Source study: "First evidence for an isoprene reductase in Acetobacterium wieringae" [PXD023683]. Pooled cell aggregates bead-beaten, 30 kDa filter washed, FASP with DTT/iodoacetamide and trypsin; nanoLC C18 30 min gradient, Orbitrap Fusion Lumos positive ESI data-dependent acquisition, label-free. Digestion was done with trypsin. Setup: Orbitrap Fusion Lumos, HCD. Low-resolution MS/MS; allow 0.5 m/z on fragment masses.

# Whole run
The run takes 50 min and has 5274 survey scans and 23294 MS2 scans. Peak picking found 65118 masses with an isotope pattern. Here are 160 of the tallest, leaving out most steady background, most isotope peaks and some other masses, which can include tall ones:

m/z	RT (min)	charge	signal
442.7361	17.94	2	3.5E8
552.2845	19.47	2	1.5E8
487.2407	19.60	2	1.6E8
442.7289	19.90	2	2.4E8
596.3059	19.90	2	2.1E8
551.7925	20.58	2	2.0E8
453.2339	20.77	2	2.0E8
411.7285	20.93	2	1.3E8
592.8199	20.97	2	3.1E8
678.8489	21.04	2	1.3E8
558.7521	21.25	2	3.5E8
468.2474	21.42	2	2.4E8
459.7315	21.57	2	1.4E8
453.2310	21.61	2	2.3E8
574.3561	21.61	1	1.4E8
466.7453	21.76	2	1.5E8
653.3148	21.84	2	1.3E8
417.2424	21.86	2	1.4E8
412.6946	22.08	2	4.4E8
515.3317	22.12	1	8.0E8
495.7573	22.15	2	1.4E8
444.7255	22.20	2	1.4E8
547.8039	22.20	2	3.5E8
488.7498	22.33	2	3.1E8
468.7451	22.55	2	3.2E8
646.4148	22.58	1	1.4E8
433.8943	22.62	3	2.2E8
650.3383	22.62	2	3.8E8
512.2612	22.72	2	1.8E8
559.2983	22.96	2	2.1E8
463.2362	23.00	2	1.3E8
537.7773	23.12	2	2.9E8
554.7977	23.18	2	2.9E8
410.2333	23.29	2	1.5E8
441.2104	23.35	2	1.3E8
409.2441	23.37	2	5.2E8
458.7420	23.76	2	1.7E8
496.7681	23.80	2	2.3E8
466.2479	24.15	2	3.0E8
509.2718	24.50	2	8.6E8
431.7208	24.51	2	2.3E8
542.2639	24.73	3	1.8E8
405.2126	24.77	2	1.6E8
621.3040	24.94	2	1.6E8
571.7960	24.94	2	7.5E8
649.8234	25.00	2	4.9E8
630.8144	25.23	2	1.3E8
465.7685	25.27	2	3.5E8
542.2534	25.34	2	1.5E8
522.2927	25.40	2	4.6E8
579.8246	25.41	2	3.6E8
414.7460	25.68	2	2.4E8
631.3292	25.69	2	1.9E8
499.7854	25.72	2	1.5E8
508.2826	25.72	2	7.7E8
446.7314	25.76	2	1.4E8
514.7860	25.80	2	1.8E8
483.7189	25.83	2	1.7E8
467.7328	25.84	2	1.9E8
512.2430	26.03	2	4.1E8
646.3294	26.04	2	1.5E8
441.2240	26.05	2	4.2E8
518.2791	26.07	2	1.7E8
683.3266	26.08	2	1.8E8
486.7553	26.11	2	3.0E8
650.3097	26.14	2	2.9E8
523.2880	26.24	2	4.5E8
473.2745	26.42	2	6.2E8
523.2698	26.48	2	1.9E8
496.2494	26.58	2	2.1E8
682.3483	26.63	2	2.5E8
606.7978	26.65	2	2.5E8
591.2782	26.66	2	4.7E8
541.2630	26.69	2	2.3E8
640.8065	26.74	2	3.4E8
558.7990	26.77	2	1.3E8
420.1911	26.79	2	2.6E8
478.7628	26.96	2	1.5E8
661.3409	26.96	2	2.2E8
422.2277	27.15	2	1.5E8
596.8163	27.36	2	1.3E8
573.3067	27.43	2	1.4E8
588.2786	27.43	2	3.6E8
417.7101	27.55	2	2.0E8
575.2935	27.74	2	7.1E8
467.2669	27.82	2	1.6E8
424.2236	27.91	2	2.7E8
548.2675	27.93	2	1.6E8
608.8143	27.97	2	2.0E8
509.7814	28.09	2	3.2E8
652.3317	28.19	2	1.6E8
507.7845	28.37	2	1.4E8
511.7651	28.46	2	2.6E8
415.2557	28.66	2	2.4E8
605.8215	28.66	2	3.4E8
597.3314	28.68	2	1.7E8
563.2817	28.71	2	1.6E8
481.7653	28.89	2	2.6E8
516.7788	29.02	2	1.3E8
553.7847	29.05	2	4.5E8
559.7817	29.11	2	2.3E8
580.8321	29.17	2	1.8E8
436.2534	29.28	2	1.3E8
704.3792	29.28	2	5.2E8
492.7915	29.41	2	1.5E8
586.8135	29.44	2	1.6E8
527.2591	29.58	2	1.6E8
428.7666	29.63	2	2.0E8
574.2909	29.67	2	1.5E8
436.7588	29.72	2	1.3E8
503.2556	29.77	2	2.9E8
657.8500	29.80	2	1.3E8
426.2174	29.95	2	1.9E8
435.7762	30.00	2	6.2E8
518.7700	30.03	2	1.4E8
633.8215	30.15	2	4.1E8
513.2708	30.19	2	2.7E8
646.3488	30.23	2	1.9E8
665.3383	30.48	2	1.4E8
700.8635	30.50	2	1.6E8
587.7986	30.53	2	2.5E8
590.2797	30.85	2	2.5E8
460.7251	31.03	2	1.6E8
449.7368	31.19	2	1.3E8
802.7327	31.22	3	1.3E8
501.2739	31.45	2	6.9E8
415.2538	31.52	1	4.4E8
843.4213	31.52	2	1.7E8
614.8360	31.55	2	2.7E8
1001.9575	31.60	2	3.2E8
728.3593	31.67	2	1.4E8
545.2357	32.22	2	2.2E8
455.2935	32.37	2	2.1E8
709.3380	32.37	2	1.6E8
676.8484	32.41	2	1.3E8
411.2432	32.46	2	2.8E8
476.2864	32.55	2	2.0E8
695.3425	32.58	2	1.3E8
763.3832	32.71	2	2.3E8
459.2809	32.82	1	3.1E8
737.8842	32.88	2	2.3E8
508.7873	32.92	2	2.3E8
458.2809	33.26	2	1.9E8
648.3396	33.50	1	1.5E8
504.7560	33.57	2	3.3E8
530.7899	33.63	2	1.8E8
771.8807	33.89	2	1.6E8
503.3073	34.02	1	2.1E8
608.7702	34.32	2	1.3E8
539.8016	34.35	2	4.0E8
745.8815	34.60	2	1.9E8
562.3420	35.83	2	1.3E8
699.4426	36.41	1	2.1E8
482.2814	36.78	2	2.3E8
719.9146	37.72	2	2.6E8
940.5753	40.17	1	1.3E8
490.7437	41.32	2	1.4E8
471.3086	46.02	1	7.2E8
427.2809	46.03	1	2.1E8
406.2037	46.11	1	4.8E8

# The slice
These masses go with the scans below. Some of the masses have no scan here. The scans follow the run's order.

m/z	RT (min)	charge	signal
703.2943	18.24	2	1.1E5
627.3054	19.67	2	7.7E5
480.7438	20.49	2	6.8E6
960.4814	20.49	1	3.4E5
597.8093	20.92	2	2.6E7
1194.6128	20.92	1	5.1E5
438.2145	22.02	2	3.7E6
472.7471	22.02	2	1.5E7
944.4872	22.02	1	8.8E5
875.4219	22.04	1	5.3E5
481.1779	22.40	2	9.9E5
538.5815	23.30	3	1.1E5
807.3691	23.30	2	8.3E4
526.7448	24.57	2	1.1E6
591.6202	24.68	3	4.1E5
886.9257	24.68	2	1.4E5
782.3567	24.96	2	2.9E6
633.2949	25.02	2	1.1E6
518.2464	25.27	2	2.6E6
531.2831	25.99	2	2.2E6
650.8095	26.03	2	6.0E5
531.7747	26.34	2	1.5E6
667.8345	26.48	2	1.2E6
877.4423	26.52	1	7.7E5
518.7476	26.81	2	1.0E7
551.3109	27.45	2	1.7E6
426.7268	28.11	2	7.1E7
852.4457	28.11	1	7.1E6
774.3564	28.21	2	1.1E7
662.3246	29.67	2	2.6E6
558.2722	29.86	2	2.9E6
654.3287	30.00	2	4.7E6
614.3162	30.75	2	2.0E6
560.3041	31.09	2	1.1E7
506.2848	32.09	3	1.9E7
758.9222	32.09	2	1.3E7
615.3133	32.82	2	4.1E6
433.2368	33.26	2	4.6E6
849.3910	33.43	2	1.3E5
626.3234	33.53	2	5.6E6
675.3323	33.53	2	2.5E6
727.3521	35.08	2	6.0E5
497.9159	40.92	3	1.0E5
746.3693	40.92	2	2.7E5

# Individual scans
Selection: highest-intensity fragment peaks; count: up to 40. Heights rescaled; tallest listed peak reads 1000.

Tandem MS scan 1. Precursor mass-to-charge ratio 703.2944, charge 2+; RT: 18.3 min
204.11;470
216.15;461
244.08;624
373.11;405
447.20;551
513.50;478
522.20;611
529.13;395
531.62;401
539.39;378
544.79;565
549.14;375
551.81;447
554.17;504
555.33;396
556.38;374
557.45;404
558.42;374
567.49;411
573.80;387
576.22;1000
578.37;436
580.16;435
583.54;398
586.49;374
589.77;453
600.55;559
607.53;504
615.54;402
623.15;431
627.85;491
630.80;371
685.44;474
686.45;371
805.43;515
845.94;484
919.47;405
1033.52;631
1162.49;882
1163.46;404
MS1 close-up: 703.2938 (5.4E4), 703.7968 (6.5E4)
Peptide candidates: {"NEENNTQENEGK": "near certain"}
Identified fragments:
204.11: y2
216.15: a2
244.08: b2
373.11: b3
447.20: y4
576.22: y5
805.43: y7
919.47: y8
1033.52: y9
1162.49: y10
1163.46: y10 M+1

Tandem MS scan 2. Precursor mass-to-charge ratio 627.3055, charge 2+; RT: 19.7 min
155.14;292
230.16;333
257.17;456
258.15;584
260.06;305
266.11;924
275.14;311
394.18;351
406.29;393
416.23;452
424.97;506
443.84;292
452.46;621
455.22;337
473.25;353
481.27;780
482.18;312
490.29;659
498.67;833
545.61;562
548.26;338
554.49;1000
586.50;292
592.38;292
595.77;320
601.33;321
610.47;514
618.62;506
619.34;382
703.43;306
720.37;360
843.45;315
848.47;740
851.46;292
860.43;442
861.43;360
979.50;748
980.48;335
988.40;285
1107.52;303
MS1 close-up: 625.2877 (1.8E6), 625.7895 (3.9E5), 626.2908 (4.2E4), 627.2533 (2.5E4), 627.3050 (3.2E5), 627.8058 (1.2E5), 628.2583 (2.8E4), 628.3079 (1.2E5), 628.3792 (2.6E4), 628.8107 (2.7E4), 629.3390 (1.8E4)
Peptide candidates: {"HQKPTQQMQQ": "near certain"}
Identified fragments:
257.17: y2-H2O
266.11: b2
275.14: y2
394.18: b3
406.29: y3
473.25: b4-H2O
490.29: b8++
592.38: b5
618.62: precursor-H2O++
720.37: b6
848.47: b7
860.43: y7
979.50: b8
980.48: b8 M+1
988.40: y8
1107.52: b9

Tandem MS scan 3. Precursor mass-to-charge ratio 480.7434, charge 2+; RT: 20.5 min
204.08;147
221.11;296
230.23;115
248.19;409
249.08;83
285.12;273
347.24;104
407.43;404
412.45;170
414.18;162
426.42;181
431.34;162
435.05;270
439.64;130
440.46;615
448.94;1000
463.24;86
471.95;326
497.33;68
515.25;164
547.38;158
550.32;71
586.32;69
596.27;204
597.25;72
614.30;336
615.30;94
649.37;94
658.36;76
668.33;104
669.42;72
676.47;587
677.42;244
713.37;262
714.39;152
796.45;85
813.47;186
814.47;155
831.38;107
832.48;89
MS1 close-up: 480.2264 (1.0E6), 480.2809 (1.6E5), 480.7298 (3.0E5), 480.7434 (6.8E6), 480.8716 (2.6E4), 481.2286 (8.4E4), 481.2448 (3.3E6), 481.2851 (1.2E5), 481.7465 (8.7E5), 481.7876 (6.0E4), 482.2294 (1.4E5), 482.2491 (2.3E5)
Peptide candidates: {"M[Oxidation]HETVVTK": "near certain"}
Identified fragments:
230.23: y2-H2O
248.19: y2
285.12: b2
347.24: y3
407.43: y7++
414.18: b3
471.95: precursor-H2O++
497.33: b4-H2O
515.25: b4
547.38: y5
586.32: a5
596.27: b5-H2O
597.25: b5-H2O M+1
614.30: b5
615.30: b5 M+1
658.36: y6-H2O
676.47: y6
677.42: y6 M+1
713.37: b6
714.39: b6 M+1
796.45: b7-H2O or y7-NH3
813.47: y7

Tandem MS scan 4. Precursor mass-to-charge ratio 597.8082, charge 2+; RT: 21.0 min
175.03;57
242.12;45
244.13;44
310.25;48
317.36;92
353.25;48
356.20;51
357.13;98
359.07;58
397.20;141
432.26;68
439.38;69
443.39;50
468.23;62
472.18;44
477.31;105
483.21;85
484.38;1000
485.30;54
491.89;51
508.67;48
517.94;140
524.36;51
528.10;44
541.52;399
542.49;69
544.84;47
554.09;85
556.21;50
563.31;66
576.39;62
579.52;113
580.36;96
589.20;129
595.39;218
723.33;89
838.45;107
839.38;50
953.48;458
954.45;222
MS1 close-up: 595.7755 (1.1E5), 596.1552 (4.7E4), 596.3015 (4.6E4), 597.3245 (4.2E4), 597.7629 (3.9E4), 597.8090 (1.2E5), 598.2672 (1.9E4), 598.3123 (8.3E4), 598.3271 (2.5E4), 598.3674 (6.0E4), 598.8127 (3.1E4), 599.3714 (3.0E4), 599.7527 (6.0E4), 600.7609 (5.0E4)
Peptide candidates: {"LKDDKYDAAR": "near certain"}
Identified fragments:
175.03: y1
242.12: b2
317.36: y3
357.13: b3
432.26: y4
472.18: b4
477.31: y8++
541.52: y9++
595.39: y5
723.33: y6
838.45: y7
839.38: y7 M+1
953.48: y8
954.45: y8 M+1

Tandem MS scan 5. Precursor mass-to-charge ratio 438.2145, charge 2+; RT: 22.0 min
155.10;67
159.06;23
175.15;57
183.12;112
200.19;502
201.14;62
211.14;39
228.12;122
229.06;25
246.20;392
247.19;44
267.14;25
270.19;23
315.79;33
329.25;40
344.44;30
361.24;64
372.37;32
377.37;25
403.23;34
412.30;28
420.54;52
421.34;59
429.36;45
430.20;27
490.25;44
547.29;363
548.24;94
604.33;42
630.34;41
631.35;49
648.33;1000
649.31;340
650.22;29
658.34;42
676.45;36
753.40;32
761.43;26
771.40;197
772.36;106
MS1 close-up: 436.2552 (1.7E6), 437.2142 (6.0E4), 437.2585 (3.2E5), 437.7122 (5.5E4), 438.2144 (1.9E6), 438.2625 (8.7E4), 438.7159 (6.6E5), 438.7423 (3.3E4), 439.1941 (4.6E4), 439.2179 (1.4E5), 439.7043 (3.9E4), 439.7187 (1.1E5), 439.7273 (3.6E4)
Peptide candidates: {"NLTGEDAR": "near certain"}
Identified fragments:
175.15: y1
200.19: a2
211.14: b2-NH3
228.12: b2
246.20: y2
329.25: b3
361.24: y3
429.36: precursor-H2O++
490.25: y4
547.29: y5
548.24: y5 M+1
631.35: y6-NH3
648.33: y6
649.31: y6 M+1
761.43: y7

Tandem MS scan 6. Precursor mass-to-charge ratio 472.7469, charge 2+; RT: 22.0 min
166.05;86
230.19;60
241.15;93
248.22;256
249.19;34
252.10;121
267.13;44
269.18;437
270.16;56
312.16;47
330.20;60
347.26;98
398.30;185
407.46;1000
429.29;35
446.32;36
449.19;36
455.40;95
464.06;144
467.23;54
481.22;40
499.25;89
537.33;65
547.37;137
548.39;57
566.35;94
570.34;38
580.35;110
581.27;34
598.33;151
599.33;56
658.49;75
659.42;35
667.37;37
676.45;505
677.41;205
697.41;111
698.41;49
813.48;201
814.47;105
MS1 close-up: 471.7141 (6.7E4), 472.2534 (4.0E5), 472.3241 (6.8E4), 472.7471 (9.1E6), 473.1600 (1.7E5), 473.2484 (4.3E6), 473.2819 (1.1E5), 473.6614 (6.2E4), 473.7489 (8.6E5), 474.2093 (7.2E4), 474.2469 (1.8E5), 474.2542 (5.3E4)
Relative to scan 3, the neutral mass is about 15.99 Da lighter. Recurring here: that scan's y2, y3, y5, y6, y7 and y7++. Shifted by that mass: scan 3's b2 to 269.18, b3 to 398.30, b4 to 499.25, b5 to 598.33, b6 to 697.41.
Peptide candidates: {"MHETVVTK": "near certain"}
Identified fragments:
230.19: y2-H2O
241.15: a2
248.22: y2
252.10: b2-NH3
269.18: b2
347.26: y3
398.30: b3
407.46: y7++
429.29: y4-NH3
446.32: y4
464.06: precursor-H2O++
481.22: b4-H2O
499.25: b4
547.37: y5
548.39: y5 M+1
570.34: a5
580.35: b5-H2O
581.27: b5-H2O M+1
598.33: b5
599.33: b5 M+1
658.49: y6-H2O
676.45: y6
677.41: y6 M+1
697.41: b6
698.41: b6 M+1
813.48: y7
814.47: y7 M+1

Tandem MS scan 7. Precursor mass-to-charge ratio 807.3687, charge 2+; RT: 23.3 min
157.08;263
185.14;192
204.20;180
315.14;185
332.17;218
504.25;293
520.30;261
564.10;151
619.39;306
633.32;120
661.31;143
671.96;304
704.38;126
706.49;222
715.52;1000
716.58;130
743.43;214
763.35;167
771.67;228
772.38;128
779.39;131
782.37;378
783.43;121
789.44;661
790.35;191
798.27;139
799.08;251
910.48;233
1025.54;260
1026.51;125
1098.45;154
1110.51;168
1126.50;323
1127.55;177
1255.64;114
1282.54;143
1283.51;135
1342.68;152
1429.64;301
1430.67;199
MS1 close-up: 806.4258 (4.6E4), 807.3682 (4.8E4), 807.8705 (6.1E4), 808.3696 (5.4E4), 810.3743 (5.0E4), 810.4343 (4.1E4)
Peptide candidates: {"ALSSETDKYDGDQGK": "near certain"}
Identified fragments:
157.08: a2
185.14: b2
204.20: y2
315.14: y3-NH3
332.17: y3
504.25: y5
564.10: y10++
619.39: y6
671.96: y12++
704.38: b7
715.52: y13++
782.37: y7
783.43: y7 M+1
798.27: precursor-H2O++
910.48: y8
1025.54: y9
1026.51: y9 M+1
1110.51: b10
1126.50: y10
1127.55: y10 M+1
1255.64: y11
1282.54: b12
1283.51: b12 M+1
1342.68: y12
1429.64: y13
1430.67: y13 M+1

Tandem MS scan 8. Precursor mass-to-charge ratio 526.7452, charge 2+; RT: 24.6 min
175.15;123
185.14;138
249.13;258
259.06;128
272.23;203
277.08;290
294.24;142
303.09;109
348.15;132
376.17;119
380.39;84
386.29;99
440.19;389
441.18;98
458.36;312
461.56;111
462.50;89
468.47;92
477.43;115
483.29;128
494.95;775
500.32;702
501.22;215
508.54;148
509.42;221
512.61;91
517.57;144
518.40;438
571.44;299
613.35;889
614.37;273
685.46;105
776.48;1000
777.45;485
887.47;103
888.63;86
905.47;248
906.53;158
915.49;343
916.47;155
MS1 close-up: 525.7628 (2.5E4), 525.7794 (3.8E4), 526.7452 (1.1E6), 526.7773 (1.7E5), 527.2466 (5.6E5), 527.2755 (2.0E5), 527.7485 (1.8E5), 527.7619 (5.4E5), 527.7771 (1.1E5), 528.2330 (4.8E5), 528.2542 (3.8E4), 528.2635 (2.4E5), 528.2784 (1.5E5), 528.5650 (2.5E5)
Peptide candidates: {"M[Oxidation]EYINNPR": "near certain"}
Identified fragments:
175.15: y1
249.13: a2
259.06: b2-H2O
272.23: y2
277.08: b2
386.29: y3
440.19: b3
441.18: b3 M+1
483.29: y4-NH3
500.32: y4
501.22: y4 M+1
613.35: y5
614.37: y5 M+1
776.48: y6
777.45: y6 M+1
887.47: y7-H2O
905.47: y7
906.53: y7 M+1

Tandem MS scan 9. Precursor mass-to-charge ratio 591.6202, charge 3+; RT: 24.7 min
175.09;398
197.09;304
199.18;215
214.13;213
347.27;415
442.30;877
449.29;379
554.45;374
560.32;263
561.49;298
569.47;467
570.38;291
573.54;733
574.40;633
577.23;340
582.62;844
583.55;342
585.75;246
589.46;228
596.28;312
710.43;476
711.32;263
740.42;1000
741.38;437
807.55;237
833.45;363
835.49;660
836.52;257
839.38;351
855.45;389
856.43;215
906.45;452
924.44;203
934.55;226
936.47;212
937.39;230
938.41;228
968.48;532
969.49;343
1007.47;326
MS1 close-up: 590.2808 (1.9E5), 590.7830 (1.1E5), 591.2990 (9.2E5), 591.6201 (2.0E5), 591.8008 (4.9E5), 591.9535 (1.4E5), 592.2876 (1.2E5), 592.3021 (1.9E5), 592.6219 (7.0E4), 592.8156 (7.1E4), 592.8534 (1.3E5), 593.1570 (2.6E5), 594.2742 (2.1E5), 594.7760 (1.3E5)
Peptide candidates: {"REYFNETDETVNKK": "very likely"}
Identified fragments:
442.30: y11+++
449.29: b3
585.75: precursor-H2O+++
589.46: y5 or y10++
596.28: b4
710.43: b5
711.32: b5 M+1
833.45: y7
839.38: b6
934.55: y8

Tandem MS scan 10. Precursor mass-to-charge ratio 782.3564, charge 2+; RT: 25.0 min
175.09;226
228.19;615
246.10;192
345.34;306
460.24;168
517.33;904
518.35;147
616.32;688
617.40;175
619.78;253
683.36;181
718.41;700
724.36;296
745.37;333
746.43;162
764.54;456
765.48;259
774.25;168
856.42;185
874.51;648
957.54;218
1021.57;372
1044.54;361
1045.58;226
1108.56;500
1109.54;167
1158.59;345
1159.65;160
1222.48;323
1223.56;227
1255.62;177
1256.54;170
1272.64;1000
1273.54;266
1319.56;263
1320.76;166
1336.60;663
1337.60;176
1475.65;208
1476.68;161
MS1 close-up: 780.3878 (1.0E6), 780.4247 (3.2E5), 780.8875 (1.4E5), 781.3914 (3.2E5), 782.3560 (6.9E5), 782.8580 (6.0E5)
Peptide candidates: {"VQNNSM[Oxidation]EEVGDVAR": "near certain"}
Identified fragments:
175.09: y1
228.19: b2
246.10: y2
345.34: y3
460.24: y4
517.33: y5
518.35: y5 M+1
616.32: y6
617.40: y6 M+1
745.37: y7
746.43: y7 M+1
774.25: precursor-NH3++
856.42: y8-H2O
874.51: y8
1021.57: y9
1108.56: y10
1109.54: y10 M+1
1222.48: y11
1223.56: y11 M+1
1319.56: y12-NH3
1336.60: y12
1337.60: y12 M+1

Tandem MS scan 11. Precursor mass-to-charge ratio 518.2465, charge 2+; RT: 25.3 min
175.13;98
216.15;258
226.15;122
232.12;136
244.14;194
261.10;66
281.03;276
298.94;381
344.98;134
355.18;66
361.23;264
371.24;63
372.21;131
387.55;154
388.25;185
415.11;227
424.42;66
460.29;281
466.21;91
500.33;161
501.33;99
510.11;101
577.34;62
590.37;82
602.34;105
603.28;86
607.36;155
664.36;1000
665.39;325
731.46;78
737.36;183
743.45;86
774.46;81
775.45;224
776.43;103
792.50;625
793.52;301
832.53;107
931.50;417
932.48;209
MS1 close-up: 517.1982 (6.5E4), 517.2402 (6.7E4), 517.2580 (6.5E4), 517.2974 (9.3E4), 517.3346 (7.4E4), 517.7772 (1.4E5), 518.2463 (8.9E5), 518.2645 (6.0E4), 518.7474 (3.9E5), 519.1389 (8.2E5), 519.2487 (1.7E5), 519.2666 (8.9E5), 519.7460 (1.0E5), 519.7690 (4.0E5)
Peptide candidates: {"NEQGFVEGR": "near certain"}
Identified fragments:
175.13: y1
216.15: a2
226.15: b2-H2O
232.12: y2
244.14: b2
355.18: b3-NH3
361.23: y3
372.21: b3
460.29: y4
590.37: y5-NH3
607.36: y5
664.36: y6
665.39: y6 M+1
774.46: y7-H2O
775.45: y7-NH3
776.43: y7-NH3 M+1
792.50: y7
793.52: y7 M+1

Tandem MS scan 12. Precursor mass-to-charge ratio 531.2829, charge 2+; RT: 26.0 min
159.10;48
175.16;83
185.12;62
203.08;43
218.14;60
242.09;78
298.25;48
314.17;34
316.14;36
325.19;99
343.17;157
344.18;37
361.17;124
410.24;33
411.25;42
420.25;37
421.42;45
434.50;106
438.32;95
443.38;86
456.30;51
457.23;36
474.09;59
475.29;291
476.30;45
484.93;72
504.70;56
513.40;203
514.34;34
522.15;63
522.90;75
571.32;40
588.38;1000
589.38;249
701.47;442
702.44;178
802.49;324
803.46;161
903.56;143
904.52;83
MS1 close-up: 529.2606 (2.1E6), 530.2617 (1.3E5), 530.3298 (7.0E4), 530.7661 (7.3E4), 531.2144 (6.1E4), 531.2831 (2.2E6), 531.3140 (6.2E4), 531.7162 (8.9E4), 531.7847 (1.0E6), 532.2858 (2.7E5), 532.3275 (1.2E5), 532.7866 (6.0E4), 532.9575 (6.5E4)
Peptide candidates: {"GTTTIINGER": "near certain"}
Identified fragments:
159.10: b2
175.16: y1
242.09: b3-H2O
343.17: b4-H2O or y3-H2O
361.17: b4 or y3
443.38: y8-H2O++
456.30: b5-H2O
475.29: y4
476.30: y4 M+1
571.32: y5-NH3
588.38: y5
589.38: y5 M+1
701.47: y6
702.44: y6 M+1
802.49: y7
803.46: y7 M+1
903.56: y8
904.52: y8 M+1

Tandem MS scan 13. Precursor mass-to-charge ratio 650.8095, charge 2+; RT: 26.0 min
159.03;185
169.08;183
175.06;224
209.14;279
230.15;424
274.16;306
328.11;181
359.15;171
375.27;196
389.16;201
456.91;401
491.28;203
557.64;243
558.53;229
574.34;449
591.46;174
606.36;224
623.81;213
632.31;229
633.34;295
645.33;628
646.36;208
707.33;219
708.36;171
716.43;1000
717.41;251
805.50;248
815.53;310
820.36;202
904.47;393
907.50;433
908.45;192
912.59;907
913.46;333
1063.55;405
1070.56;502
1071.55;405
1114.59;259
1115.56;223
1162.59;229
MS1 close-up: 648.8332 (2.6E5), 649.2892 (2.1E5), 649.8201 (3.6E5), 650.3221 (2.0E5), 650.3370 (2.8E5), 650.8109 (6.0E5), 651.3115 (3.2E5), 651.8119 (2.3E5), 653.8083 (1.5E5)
Peptide candidates: {"ASDDPVAAAQAER": "near certain"}
Identified fragments:
159.03: b2
175.06: y1
274.16: b3
375.27: y3
389.16: b4
456.91: y9++
574.34: y5
606.36: y12-H2O++
645.33: y6
646.36: y6 M+1
716.43: y7
717.41: y7 M+1
815.53: y8
912.59: y9
913.46: y9 M+1

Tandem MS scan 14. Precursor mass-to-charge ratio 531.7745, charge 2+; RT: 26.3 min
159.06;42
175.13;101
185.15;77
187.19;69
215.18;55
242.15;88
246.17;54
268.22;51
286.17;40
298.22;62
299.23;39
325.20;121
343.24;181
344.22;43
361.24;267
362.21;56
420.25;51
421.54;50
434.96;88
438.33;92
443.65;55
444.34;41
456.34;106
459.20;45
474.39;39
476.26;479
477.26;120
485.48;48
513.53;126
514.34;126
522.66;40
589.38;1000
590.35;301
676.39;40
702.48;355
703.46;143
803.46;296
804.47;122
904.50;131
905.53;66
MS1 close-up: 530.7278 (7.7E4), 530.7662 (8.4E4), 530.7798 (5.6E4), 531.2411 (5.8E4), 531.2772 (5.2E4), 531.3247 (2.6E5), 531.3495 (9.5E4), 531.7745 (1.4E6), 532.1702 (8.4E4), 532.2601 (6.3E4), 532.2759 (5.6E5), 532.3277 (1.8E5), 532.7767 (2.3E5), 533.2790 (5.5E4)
Peptide candidates: {"GTTTIIN[Deamidated]GER": "likely"}
Identified fragments:
159.06: b2
175.13: y1
242.15: b3-H2O
343.24: b4-H2O or y3-H2O
361.24: y3 or b4
456.34: b5-H2O
459.20: y4-NH3
474.39: b5
476.26: y4
477.26: y4 M+1
589.38: y5
590.35: y5 M+1
702.48: y6
703.46: y6 M+1
803.46: y7
804.47: y7 M+1
904.50: y8
905.53: y8 M+1

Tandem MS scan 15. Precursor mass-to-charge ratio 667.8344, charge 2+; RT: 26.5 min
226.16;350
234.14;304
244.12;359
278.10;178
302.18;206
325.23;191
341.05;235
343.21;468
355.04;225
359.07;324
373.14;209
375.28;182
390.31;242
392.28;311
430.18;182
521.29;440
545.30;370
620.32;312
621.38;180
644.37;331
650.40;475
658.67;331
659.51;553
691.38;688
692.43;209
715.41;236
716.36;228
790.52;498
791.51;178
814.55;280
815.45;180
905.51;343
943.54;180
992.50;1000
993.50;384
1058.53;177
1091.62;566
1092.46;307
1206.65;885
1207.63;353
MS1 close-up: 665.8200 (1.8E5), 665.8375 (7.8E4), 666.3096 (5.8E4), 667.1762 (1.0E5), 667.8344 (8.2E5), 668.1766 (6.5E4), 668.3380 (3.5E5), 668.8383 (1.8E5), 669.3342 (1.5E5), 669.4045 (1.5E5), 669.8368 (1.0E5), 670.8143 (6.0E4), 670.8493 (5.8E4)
Peptide candidates: {"KDVSDVAVENMK": "near certain"}
Identified fragments:
226.16: b2-H2O
244.12: b2
278.10: y2
325.23: b3-H2O
343.21: b3
375.28: y3-NH3
392.28: y3
430.18: b4
521.29: y4
545.30: b5
620.32: y5
644.37: b6
658.67: precursor-H2O++
691.38: y6
692.43: y6 M+1
715.41: b7
790.52: y7
791.51: y7 M+1
814.55: b8
815.45: b8 M+1
905.51: y8
943.54: b9
992.50: y9
993.50: y9 M+1
1091.62: y10
1092.46: y10 M+1
1206.65: y11
1207.63: y11 M+1

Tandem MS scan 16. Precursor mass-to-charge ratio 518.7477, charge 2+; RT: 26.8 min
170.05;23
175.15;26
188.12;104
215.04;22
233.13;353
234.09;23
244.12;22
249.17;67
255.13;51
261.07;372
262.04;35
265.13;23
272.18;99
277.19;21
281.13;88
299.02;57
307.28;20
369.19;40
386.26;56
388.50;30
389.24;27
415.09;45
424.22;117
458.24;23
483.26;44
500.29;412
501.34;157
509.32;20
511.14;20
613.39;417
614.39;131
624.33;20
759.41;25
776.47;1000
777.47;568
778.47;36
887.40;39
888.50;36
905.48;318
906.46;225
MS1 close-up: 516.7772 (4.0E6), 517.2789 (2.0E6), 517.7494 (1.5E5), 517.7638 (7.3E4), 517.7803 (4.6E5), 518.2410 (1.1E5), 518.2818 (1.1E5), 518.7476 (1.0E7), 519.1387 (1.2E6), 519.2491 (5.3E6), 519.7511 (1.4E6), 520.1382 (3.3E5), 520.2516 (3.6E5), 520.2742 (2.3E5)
Relative to scan 8, this peptide measures about 15.99 Da lighter. The peaks in common include scan 8's y1, y2, y3, y4, y5, y6 and y7. Moved by the same mass: scan 8's b2 to 261.07, b3 to 424.22.
Peptide candidates: {"MEYINNPR": "near certain"}
Identified fragments:
175.15: y1
233.13: a2
244.12: b2-NH3
255.13: y2-NH3
261.07: b2
272.18: y2
369.19: y3-NH3
386.26: y3
424.22: b3
483.26: y4-NH3
500.29: y4
501.34: y4 M+1
509.32: a4
613.39: y5
614.39: y5 M+1
759.41: y6-NH3
776.47: y6
777.47: y6 M+1
887.40: y7-H2O
905.48: y7
906.46: y7 M+1

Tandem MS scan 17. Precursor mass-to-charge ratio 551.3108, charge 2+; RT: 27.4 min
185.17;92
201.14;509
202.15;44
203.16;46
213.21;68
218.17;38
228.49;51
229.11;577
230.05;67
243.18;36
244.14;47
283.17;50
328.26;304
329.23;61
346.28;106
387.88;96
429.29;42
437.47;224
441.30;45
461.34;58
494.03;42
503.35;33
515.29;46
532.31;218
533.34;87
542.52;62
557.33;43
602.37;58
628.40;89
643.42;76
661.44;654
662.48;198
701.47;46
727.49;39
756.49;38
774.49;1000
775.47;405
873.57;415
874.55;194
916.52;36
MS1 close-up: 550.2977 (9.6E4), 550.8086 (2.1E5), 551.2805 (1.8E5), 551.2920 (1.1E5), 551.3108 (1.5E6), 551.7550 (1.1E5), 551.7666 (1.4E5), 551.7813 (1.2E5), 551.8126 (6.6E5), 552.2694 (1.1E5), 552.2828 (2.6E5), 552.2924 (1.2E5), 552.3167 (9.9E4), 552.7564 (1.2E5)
Peptide candidates: {"DLVIEADKAK": "near certain"}
Identified fragments:
201.14: a2
218.17: y2
229.11: b2
328.26: b3
346.28: y3
387.88: y7++
437.47: y8++
441.30: b4
461.34: y4
494.03: y9++
515.29: y5-NH3
532.31: y5
533.34: y5 M+1
643.42: y6-H2O
661.44: y6
662.48: y6 M+1
774.49: y7
775.47: y7 M+1
873.57: y8
874.55: y8 M+1

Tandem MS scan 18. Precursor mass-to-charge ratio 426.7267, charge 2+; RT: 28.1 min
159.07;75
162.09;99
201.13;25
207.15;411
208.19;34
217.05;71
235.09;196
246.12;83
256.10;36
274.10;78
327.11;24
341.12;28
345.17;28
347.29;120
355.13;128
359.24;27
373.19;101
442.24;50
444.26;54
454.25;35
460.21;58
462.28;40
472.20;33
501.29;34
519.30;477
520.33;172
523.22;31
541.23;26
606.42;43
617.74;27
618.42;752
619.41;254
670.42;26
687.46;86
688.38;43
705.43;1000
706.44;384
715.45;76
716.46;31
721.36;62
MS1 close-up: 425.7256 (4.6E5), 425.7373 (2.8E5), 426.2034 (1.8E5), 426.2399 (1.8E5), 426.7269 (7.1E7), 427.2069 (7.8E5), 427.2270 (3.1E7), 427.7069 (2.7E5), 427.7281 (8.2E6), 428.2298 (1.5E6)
Peptide candidates: {"FSVGDTVK": "near certain"}
Identified fragments:
207.15: a2
217.05: b2-H2O
235.09: b2
246.12: y2
347.29: y3
373.19: b4-H2O
444.26: y4-H2O
462.28: y4
501.29: y5-H2O
519.30: y5
520.33: y5 M+1
618.42: y6
619.41: y6 M+1
687.46: y7-H2O
705.43: y7

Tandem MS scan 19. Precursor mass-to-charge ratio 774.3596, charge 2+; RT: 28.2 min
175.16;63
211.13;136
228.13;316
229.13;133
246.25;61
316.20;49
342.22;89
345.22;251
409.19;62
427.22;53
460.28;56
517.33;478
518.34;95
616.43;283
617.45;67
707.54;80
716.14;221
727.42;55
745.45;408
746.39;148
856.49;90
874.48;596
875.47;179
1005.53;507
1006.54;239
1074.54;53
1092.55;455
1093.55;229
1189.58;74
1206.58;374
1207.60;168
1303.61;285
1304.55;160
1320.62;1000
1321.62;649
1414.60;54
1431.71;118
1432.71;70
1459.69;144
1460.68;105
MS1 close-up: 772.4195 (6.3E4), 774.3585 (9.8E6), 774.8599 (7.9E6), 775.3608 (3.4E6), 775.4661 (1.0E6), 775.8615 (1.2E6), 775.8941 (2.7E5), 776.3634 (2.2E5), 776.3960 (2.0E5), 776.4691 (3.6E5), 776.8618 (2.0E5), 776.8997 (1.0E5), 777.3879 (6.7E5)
Compared with scan 10, the neutral mass is about 15.99 Da lighter. Recurring here: scan 10's y1, y2, y3, y4, y5, y6, y7 and y8. Moved by the same mass: scan 10's y9 to 1005.53, y10 to 1092.55, y11 to 1206.58, y12 to 1320.62.
Peptide candidates: {"VQNNSMEEVGDVAR": "near certain"}
Identified fragments:
175.16: y1
211.13: b2-NH3
228.13: b2
246.25: y2
342.22: b3
345.22: y3
460.28: y4
517.33: y5
518.34: y5 M+1
616.43: y6
617.45: y6 M+1
716.14: y13-H2O++
727.42: y7-H2O
745.45: y7
746.39: y7 M+1
856.49: y8-H2O
874.48: y8
875.47: y8 M+1
1005.53: y9
1006.54: y9 M+1
1074.54: y10-H2O
1092.55: y10
1093.55: y10 M+1
1189.58: y11-NH3
1206.58: y11
1207.60: y11 M+1
1303.61: y12-NH3
1304.55: y12-NH3 M+1
1320.62: y12
1321.62: y12 M+1
1431.71: y13-NH3
1432.71: y13-NH3 M+1

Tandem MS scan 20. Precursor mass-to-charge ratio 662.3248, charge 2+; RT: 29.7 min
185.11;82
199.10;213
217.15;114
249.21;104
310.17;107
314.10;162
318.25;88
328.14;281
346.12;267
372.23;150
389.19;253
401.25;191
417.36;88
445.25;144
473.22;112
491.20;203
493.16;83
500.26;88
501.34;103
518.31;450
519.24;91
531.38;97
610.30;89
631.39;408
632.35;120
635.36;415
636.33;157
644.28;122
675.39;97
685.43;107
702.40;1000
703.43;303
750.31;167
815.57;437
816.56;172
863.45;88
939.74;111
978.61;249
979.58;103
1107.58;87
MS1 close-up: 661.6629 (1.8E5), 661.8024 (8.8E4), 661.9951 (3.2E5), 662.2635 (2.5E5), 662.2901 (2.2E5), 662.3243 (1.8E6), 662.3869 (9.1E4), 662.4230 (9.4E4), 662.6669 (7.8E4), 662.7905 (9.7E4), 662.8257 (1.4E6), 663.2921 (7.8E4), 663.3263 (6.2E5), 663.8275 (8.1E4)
Peptide candidates: {"ESEYLAIENQK": "near certain"}
Identified fragments:
199.10: b2-H2O
217.15: b2
318.25: a3
328.14: b3-H2O
346.12: b3
372.23: y3-NH3
389.19: y3
491.20: b4-H2O
500.26: y4-H2O
501.34: y4-NH3
518.31: y4
519.24: y4 M+1
631.39: y5
632.35: y5 M+1
675.39: b6-H2O
685.43: y6-NH3
702.40: y6
703.43: y6 M+1
815.57: y7
816.56: y7 M+1
978.61: y8
979.58: y8 M+1
1107.58: y9

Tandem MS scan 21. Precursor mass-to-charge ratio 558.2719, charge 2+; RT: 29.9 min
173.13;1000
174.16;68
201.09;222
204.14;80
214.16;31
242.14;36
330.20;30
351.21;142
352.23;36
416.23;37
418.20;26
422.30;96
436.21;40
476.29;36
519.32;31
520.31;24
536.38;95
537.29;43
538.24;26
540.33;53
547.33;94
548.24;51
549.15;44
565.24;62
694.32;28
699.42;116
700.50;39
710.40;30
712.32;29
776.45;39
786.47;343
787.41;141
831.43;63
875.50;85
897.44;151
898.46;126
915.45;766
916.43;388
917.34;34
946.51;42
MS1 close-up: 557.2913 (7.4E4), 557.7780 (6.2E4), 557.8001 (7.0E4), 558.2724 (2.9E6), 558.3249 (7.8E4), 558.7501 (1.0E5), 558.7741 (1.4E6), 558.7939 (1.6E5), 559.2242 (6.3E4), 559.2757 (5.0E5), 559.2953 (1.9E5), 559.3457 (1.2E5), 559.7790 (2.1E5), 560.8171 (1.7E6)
Peptide candidates: {"SIESYNAFGK": "near certain"}
Identified fragments:
173.13: a2
201.09: b2
204.14: y2
330.20: b3
351.21: y3
352.23: y3 M+1
422.30: y4
519.32: y5-NH3
536.38: y5
537.29: y5 M+1
694.32: b6
699.42: y6
700.50: y6 M+1
786.47: y7
787.41: y7 M+1
897.44: y8-H2O
915.45: y8
916.43: y8 M+1

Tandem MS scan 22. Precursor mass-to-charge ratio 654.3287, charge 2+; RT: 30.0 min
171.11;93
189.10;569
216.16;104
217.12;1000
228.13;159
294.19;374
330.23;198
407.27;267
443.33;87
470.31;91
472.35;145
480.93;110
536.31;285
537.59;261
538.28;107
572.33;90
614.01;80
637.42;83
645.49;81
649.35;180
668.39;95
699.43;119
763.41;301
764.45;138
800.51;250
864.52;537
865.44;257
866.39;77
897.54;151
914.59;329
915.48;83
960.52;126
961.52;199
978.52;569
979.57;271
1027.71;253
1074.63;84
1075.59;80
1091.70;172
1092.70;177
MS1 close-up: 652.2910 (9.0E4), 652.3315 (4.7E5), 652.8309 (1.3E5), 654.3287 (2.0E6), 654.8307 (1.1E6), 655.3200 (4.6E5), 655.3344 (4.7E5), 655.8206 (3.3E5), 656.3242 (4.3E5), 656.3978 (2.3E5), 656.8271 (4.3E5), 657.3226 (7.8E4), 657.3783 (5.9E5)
Peptide candidates: {"SELNTNLEIM[Oxidation]K": "near certain"}
Identified fragments:
189.10: a2
217.12: b2
294.19: y2
330.23: b3
407.27: y3
480.93: y8-H2O++
536.31: y4
645.49: precursor-H2O++
649.35: y5
763.41: y6
764.45: y6 M+1
864.52: y7
865.44: y7 M+1
960.52: y8-H2O
961.52: y8-NH3
978.52: y8
979.57: y8 M+1
1074.63: y9-NH3
1091.70: y9

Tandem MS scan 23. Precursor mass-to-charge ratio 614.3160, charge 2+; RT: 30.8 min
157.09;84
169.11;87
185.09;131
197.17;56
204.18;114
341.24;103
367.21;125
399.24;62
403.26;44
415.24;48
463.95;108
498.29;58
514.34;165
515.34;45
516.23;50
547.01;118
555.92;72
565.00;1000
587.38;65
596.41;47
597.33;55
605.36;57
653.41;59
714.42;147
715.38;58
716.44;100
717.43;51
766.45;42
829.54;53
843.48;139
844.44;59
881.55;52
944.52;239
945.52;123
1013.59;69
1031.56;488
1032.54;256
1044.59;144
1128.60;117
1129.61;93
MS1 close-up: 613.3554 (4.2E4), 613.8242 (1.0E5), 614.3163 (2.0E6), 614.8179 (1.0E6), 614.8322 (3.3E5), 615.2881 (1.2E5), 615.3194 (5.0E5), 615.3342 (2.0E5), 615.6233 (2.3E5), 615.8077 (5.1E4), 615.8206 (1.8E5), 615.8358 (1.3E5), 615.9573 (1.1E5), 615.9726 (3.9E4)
Peptide candidates: {"VPSTETVFYGK": "near certain"}
Identified fragments:
169.11: a2
197.17: b2
204.18: y2
367.21: y3 or b4-H2O
463.95: y8-H2O++
514.34: y4 or b5
516.23: y9++
555.92: y10-H2O++
565.00: y10++
587.38: a6
596.41: y5-NH3
597.33: b6-H2O
605.36: precursor-H2O++
714.42: y6 or b7
843.48: y7
844.44: y7 M+1
944.52: y8
945.52: y8 M+1
1013.59: y9-H2O
1031.56: y9
1032.54: y9 M+1
1128.60: y10
1129.61: y10 M+1

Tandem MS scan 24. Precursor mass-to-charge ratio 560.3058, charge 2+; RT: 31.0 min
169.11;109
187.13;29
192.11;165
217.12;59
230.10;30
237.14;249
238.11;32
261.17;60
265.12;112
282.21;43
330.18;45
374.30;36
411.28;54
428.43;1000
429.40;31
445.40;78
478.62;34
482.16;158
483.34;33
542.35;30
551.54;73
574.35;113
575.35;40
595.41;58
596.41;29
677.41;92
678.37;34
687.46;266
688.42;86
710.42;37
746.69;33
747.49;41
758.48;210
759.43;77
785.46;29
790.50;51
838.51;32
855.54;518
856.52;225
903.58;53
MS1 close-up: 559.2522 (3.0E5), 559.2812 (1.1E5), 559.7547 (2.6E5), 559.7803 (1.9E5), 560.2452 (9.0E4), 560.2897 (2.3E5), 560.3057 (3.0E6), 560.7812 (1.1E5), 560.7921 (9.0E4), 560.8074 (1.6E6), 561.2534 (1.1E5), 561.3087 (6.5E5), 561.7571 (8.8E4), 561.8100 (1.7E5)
Peptide candidates: {"YTPAIEALNK": "near certain"}
Identified fragments:
237.14: a2
261.17: y2
265.12: b2
374.30: y3
428.43: y8++
445.40: y4
574.35: y5
575.35: y5 M+1
687.46: y6
688.42: y6 M+1
758.48: y7
759.43: y7 M+1
838.51: y8-NH3
855.54: y8
856.52: y8 M+1

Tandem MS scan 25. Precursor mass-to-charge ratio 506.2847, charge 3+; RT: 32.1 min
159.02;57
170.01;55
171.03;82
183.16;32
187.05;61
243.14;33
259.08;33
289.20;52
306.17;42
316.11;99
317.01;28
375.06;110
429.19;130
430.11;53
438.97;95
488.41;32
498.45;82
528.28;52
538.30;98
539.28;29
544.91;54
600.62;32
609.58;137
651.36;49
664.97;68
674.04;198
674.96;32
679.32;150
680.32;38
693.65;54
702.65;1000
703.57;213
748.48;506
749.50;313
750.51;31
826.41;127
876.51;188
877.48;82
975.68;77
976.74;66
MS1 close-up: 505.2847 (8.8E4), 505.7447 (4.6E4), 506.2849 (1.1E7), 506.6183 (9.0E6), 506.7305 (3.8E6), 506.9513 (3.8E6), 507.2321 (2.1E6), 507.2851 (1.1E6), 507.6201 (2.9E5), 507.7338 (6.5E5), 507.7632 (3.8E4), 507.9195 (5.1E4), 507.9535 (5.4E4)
Peptide candidates: {"LGEELVKPIYAER": "near certain"}
Identified fragments:
171.03: b2
375.06: y3 or y6++
429.19: b4
438.97: y7++
488.41: y8++
538.30: y4
539.28: y4 M+1
544.91: y9++
609.58: y10++
651.36: y5
664.97: y11-H2O++
674.04: y11++
702.65: y12++
748.48: y6
749.50: y6 M+1
876.51: y7
877.48: y7 M+1
975.68: y8

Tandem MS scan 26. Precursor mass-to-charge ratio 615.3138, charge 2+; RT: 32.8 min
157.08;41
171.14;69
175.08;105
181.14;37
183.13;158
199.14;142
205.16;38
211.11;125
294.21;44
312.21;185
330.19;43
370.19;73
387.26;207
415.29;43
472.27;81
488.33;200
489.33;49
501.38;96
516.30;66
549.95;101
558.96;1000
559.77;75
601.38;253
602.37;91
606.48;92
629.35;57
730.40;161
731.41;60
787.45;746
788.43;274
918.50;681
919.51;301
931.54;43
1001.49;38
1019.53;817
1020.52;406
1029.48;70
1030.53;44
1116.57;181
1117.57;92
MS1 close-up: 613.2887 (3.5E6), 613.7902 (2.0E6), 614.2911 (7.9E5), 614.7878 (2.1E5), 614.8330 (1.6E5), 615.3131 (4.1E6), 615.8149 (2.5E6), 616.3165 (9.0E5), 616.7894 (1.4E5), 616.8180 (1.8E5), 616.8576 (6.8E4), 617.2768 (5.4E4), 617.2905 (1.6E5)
Peptide candidates: {"LPTMGELTPDR": "near certain"}
Identified fragments:
157.08: y1-H2O
175.08: y1
183.13: a2
211.11: b2
294.21: b3-H2O
312.21: b3
370.19: y3-NH3
387.26: y3
415.29: a4
472.27: a5
488.33: y4
489.33: y4 M+1
501.38: y9-H2O++
549.95: y10-H2O++
558.96: y10++
601.38: y5
602.37: y5 M+1
606.48: precursor-H2O++
629.35: b6
730.40: y6
731.41: y6 M+1
787.45: y7
788.43: y7 M+1
918.50: y8
919.51: y8 M+1
1001.49: y9-H2O
1019.53: y9
1020.52: y9 M+1
1116.57: y10
1117.57: y10 M+1

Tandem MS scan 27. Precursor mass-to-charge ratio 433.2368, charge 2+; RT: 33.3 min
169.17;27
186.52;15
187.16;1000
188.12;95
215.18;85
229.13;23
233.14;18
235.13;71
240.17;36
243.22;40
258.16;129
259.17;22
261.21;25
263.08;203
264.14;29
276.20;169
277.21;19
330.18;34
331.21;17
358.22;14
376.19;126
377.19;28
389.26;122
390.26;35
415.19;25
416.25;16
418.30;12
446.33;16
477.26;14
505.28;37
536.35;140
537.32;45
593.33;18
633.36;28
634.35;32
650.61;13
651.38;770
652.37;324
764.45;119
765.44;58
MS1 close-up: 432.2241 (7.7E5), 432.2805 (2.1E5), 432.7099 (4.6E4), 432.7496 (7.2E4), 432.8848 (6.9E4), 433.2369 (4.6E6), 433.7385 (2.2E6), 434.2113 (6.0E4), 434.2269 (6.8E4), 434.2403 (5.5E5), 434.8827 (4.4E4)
Peptide candidates: {"TIDFLEK": "near certain"}
Identified fragments:
187.16: a2
215.18: b2
258.16: y2-H2O
276.20: y2
330.18: b3
389.26: y3
390.26: y3 M+1
477.26: b4
536.35: y4
537.32: y4 M+1
633.36: y5-H2O
634.35: y5-NH3
651.38: y5
652.37: y5 M+1
764.45: y6
765.44: y6 M+1

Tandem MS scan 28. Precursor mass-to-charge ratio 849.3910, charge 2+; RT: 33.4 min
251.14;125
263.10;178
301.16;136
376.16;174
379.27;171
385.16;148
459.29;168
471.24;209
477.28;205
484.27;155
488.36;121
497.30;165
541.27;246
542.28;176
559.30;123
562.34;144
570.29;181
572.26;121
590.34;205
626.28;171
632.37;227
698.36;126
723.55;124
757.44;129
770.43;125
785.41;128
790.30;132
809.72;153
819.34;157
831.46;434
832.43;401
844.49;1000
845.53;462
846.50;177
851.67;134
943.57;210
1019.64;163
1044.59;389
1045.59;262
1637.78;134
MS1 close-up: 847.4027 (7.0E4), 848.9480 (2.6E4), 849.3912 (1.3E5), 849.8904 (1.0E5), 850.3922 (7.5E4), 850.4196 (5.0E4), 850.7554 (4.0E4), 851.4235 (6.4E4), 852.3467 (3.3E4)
Peptide candidates: {"FM[Oxidation]MDITVPDEEVQK": "toss-up", "FMM[Oxidation]DITVPDEEVQK": "toss-up"}
The peaks do not settle the modification site.
Identified fragments for the first candidate:
541.27: b4
626.28: a5
632.37: y5
844.49: y7
845.53: y7 M+1
943.57: y8
1044.59: y9
1045.59: y9 M+1

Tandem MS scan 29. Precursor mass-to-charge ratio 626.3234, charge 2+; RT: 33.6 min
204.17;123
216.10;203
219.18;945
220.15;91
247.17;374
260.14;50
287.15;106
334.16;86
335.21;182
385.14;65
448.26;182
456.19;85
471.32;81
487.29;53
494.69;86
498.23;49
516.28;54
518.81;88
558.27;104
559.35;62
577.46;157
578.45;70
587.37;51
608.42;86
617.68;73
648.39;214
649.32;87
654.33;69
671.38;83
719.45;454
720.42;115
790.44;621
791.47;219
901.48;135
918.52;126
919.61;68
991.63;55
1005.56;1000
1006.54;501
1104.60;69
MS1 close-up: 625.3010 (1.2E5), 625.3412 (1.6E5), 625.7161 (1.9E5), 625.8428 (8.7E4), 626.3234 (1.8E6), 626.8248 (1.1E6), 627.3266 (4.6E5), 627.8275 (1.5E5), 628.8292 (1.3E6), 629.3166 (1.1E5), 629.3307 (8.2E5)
Peptide candidates: {"FVSQAAAELMGK": "near certain"}
Identified fragments:
204.17: y2
219.18: a2
247.17: b2
334.16: b3
335.21: y3
448.26: y4
516.28: b5-NH3
577.46: y5
578.45: y5 M+1
587.37: b6-NH3
648.39: y6
649.32: y6 M+1
719.45: y7
720.42: y7 M+1
790.44: y8
791.47: y8 M+1
901.48: y9-NH3
918.52: y9
919.61: y9 M+1
1005.56: y10
1006.54: y10 M+1
1104.60: y11

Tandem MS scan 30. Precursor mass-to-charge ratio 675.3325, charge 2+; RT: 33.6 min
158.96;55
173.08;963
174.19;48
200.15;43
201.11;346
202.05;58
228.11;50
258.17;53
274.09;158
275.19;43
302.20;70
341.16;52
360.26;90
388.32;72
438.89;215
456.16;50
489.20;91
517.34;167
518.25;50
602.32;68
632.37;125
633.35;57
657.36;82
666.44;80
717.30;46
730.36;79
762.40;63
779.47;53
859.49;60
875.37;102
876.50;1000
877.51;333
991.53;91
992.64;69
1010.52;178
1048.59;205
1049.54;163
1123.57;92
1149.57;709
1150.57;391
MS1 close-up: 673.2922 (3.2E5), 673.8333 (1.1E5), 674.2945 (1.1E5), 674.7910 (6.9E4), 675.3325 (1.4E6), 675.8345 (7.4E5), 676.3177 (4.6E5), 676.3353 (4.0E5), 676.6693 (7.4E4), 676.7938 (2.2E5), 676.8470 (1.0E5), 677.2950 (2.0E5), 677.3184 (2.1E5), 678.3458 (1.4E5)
Peptide candidates: {"TVTGDPFDELQK": "near certain"}
Identified fragments:
173.08: a2
201.11: b2
258.17: y2-NH3
274.09: a3
275.19: y2
302.20: b3
341.16: b4-H2O
388.32: y3
438.89: y7++
456.16: b5-H2O
517.34: y4
518.25: y4 M+1
632.37: y5
633.35: y5 M+1
666.44: precursor-H2O++
762.40: y6-NH3
779.47: y6
859.49: y7-NH3
876.50: y7
877.51: y7 M+1
991.53: y8
992.64: y8 M+1
1048.59: y9
1049.54: y9 M+1
1149.57: y10
1150.57: y10 M+1

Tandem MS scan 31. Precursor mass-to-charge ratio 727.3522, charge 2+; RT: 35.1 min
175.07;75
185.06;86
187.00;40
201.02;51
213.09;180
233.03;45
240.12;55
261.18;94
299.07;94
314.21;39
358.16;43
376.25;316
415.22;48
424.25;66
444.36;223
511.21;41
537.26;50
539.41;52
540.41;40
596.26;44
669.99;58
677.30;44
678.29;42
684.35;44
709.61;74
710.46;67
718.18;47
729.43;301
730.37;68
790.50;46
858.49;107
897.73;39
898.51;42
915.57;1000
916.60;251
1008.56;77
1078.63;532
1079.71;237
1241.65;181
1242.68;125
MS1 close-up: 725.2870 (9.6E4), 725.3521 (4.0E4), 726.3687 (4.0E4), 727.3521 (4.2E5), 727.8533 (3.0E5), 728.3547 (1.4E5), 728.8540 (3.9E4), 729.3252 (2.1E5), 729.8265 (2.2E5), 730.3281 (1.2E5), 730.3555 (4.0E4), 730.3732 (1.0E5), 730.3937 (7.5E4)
Peptide candidates: {"DPYYGEGLDGVIR": "near certain"}
Identified fragments:
175.07: y1
185.06: a2
213.09: b2
358.16: b3-H2O
376.25: b3
444.36: y4
511.21: a4
596.26: b5
669.99: y12++
729.43: y7
730.37: y7 M+1
858.49: y8
898.51: y9-NH3
915.57: y9
916.60: y9 M+1
1078.63: y10
1079.71: y10 M+1
1241.65: y11
1242.68: y11 M+1

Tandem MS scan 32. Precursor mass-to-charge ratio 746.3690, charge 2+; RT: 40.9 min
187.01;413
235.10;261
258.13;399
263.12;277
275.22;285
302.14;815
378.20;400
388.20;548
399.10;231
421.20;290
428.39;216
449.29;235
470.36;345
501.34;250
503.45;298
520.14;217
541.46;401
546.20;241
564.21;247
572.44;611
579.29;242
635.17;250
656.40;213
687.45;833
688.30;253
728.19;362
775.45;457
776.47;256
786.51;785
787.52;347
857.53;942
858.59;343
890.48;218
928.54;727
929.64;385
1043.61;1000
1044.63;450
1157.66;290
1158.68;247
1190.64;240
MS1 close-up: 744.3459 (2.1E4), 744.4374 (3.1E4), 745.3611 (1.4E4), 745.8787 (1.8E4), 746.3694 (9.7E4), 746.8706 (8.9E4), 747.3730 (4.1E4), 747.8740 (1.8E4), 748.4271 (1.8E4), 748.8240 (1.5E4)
Peptide candidates: {"ADDFDAAVDALLQK": "near certain"}
Identified fragments:
187.01: b2
258.13: y2-NH3
275.22: y2
302.14: b3
388.20: y3
421.20: a4
449.29: b4
501.34: y4
546.20: b5-H2O
564.21: b5
572.44: y5
635.17: b6
687.45: y6
786.51: y7
787.52: y7 M+1
857.53: y8
858.59: y8 M+1
928.54: y9
929.64: y9 M+1
1043.61: y10
1044.63: y10 M+1
1190.64: y11

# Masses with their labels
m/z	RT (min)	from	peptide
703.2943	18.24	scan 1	NEENNTQENEGK
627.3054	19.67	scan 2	HQKPTQQMQQ
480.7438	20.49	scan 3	M[Oxidation]HETVVTK
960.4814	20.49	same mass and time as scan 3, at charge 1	M[Oxidation]HETVVTK
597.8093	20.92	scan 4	LKDDKYDAAR
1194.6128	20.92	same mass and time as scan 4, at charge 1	LKDDKYDAAR
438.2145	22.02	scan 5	NLTGEDAR
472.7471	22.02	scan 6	MHETVVTK
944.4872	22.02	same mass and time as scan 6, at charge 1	MHETVVTK
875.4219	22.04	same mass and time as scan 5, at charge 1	NLTGEDAR
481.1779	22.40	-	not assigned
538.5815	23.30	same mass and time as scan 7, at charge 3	ALSSETDKYDGDQGK
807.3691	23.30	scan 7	ALSSETDKYDGDQGK
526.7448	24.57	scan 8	M[Oxidation]EYINNPR
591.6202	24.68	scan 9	REYFNETDETVNKK
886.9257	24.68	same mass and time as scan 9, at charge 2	REYFNETDETVNKK
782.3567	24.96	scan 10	VQNNSM[Oxidation]EEVGDVAR
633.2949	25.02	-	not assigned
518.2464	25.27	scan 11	NEQGFVEGR
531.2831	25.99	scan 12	GTTTIINGER
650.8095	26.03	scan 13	ASDDPVAAAQAER
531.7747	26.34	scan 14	GTTTIIN[Deamidated]GER (uncertain)
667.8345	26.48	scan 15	KDVSDVAVENMK
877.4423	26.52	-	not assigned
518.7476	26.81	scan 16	MEYINNPR
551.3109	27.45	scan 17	DLVIEADKAK
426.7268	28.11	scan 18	FSVGDTVK
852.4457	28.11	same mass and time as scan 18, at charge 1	FSVGDTVK
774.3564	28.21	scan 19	VQNNSMEEVGDVAR
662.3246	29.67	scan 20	ESEYLAIENQK
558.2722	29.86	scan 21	SIESYNAFGK
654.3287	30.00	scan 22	SELNTNLEIM[Oxidation]K
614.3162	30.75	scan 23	VPSTETVFYGK
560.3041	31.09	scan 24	YTPAIEALNK
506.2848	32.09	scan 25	LGEELVKPIYAER
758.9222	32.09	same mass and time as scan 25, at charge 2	LGEELVKPIYAER
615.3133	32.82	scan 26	LPTMGELTPDR
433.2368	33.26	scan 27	TIDFLEK
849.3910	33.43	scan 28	FM[Oxidation]MDITVPDEEVQK (site uncertain)
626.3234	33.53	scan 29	FVSQAAAELMGK
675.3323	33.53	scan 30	TVTGDPFDELQK
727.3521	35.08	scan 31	DPYYGEGLDGVIR
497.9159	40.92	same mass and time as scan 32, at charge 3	ADDFDAAVDALLQK
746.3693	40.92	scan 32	ADDFDAAVDALLQK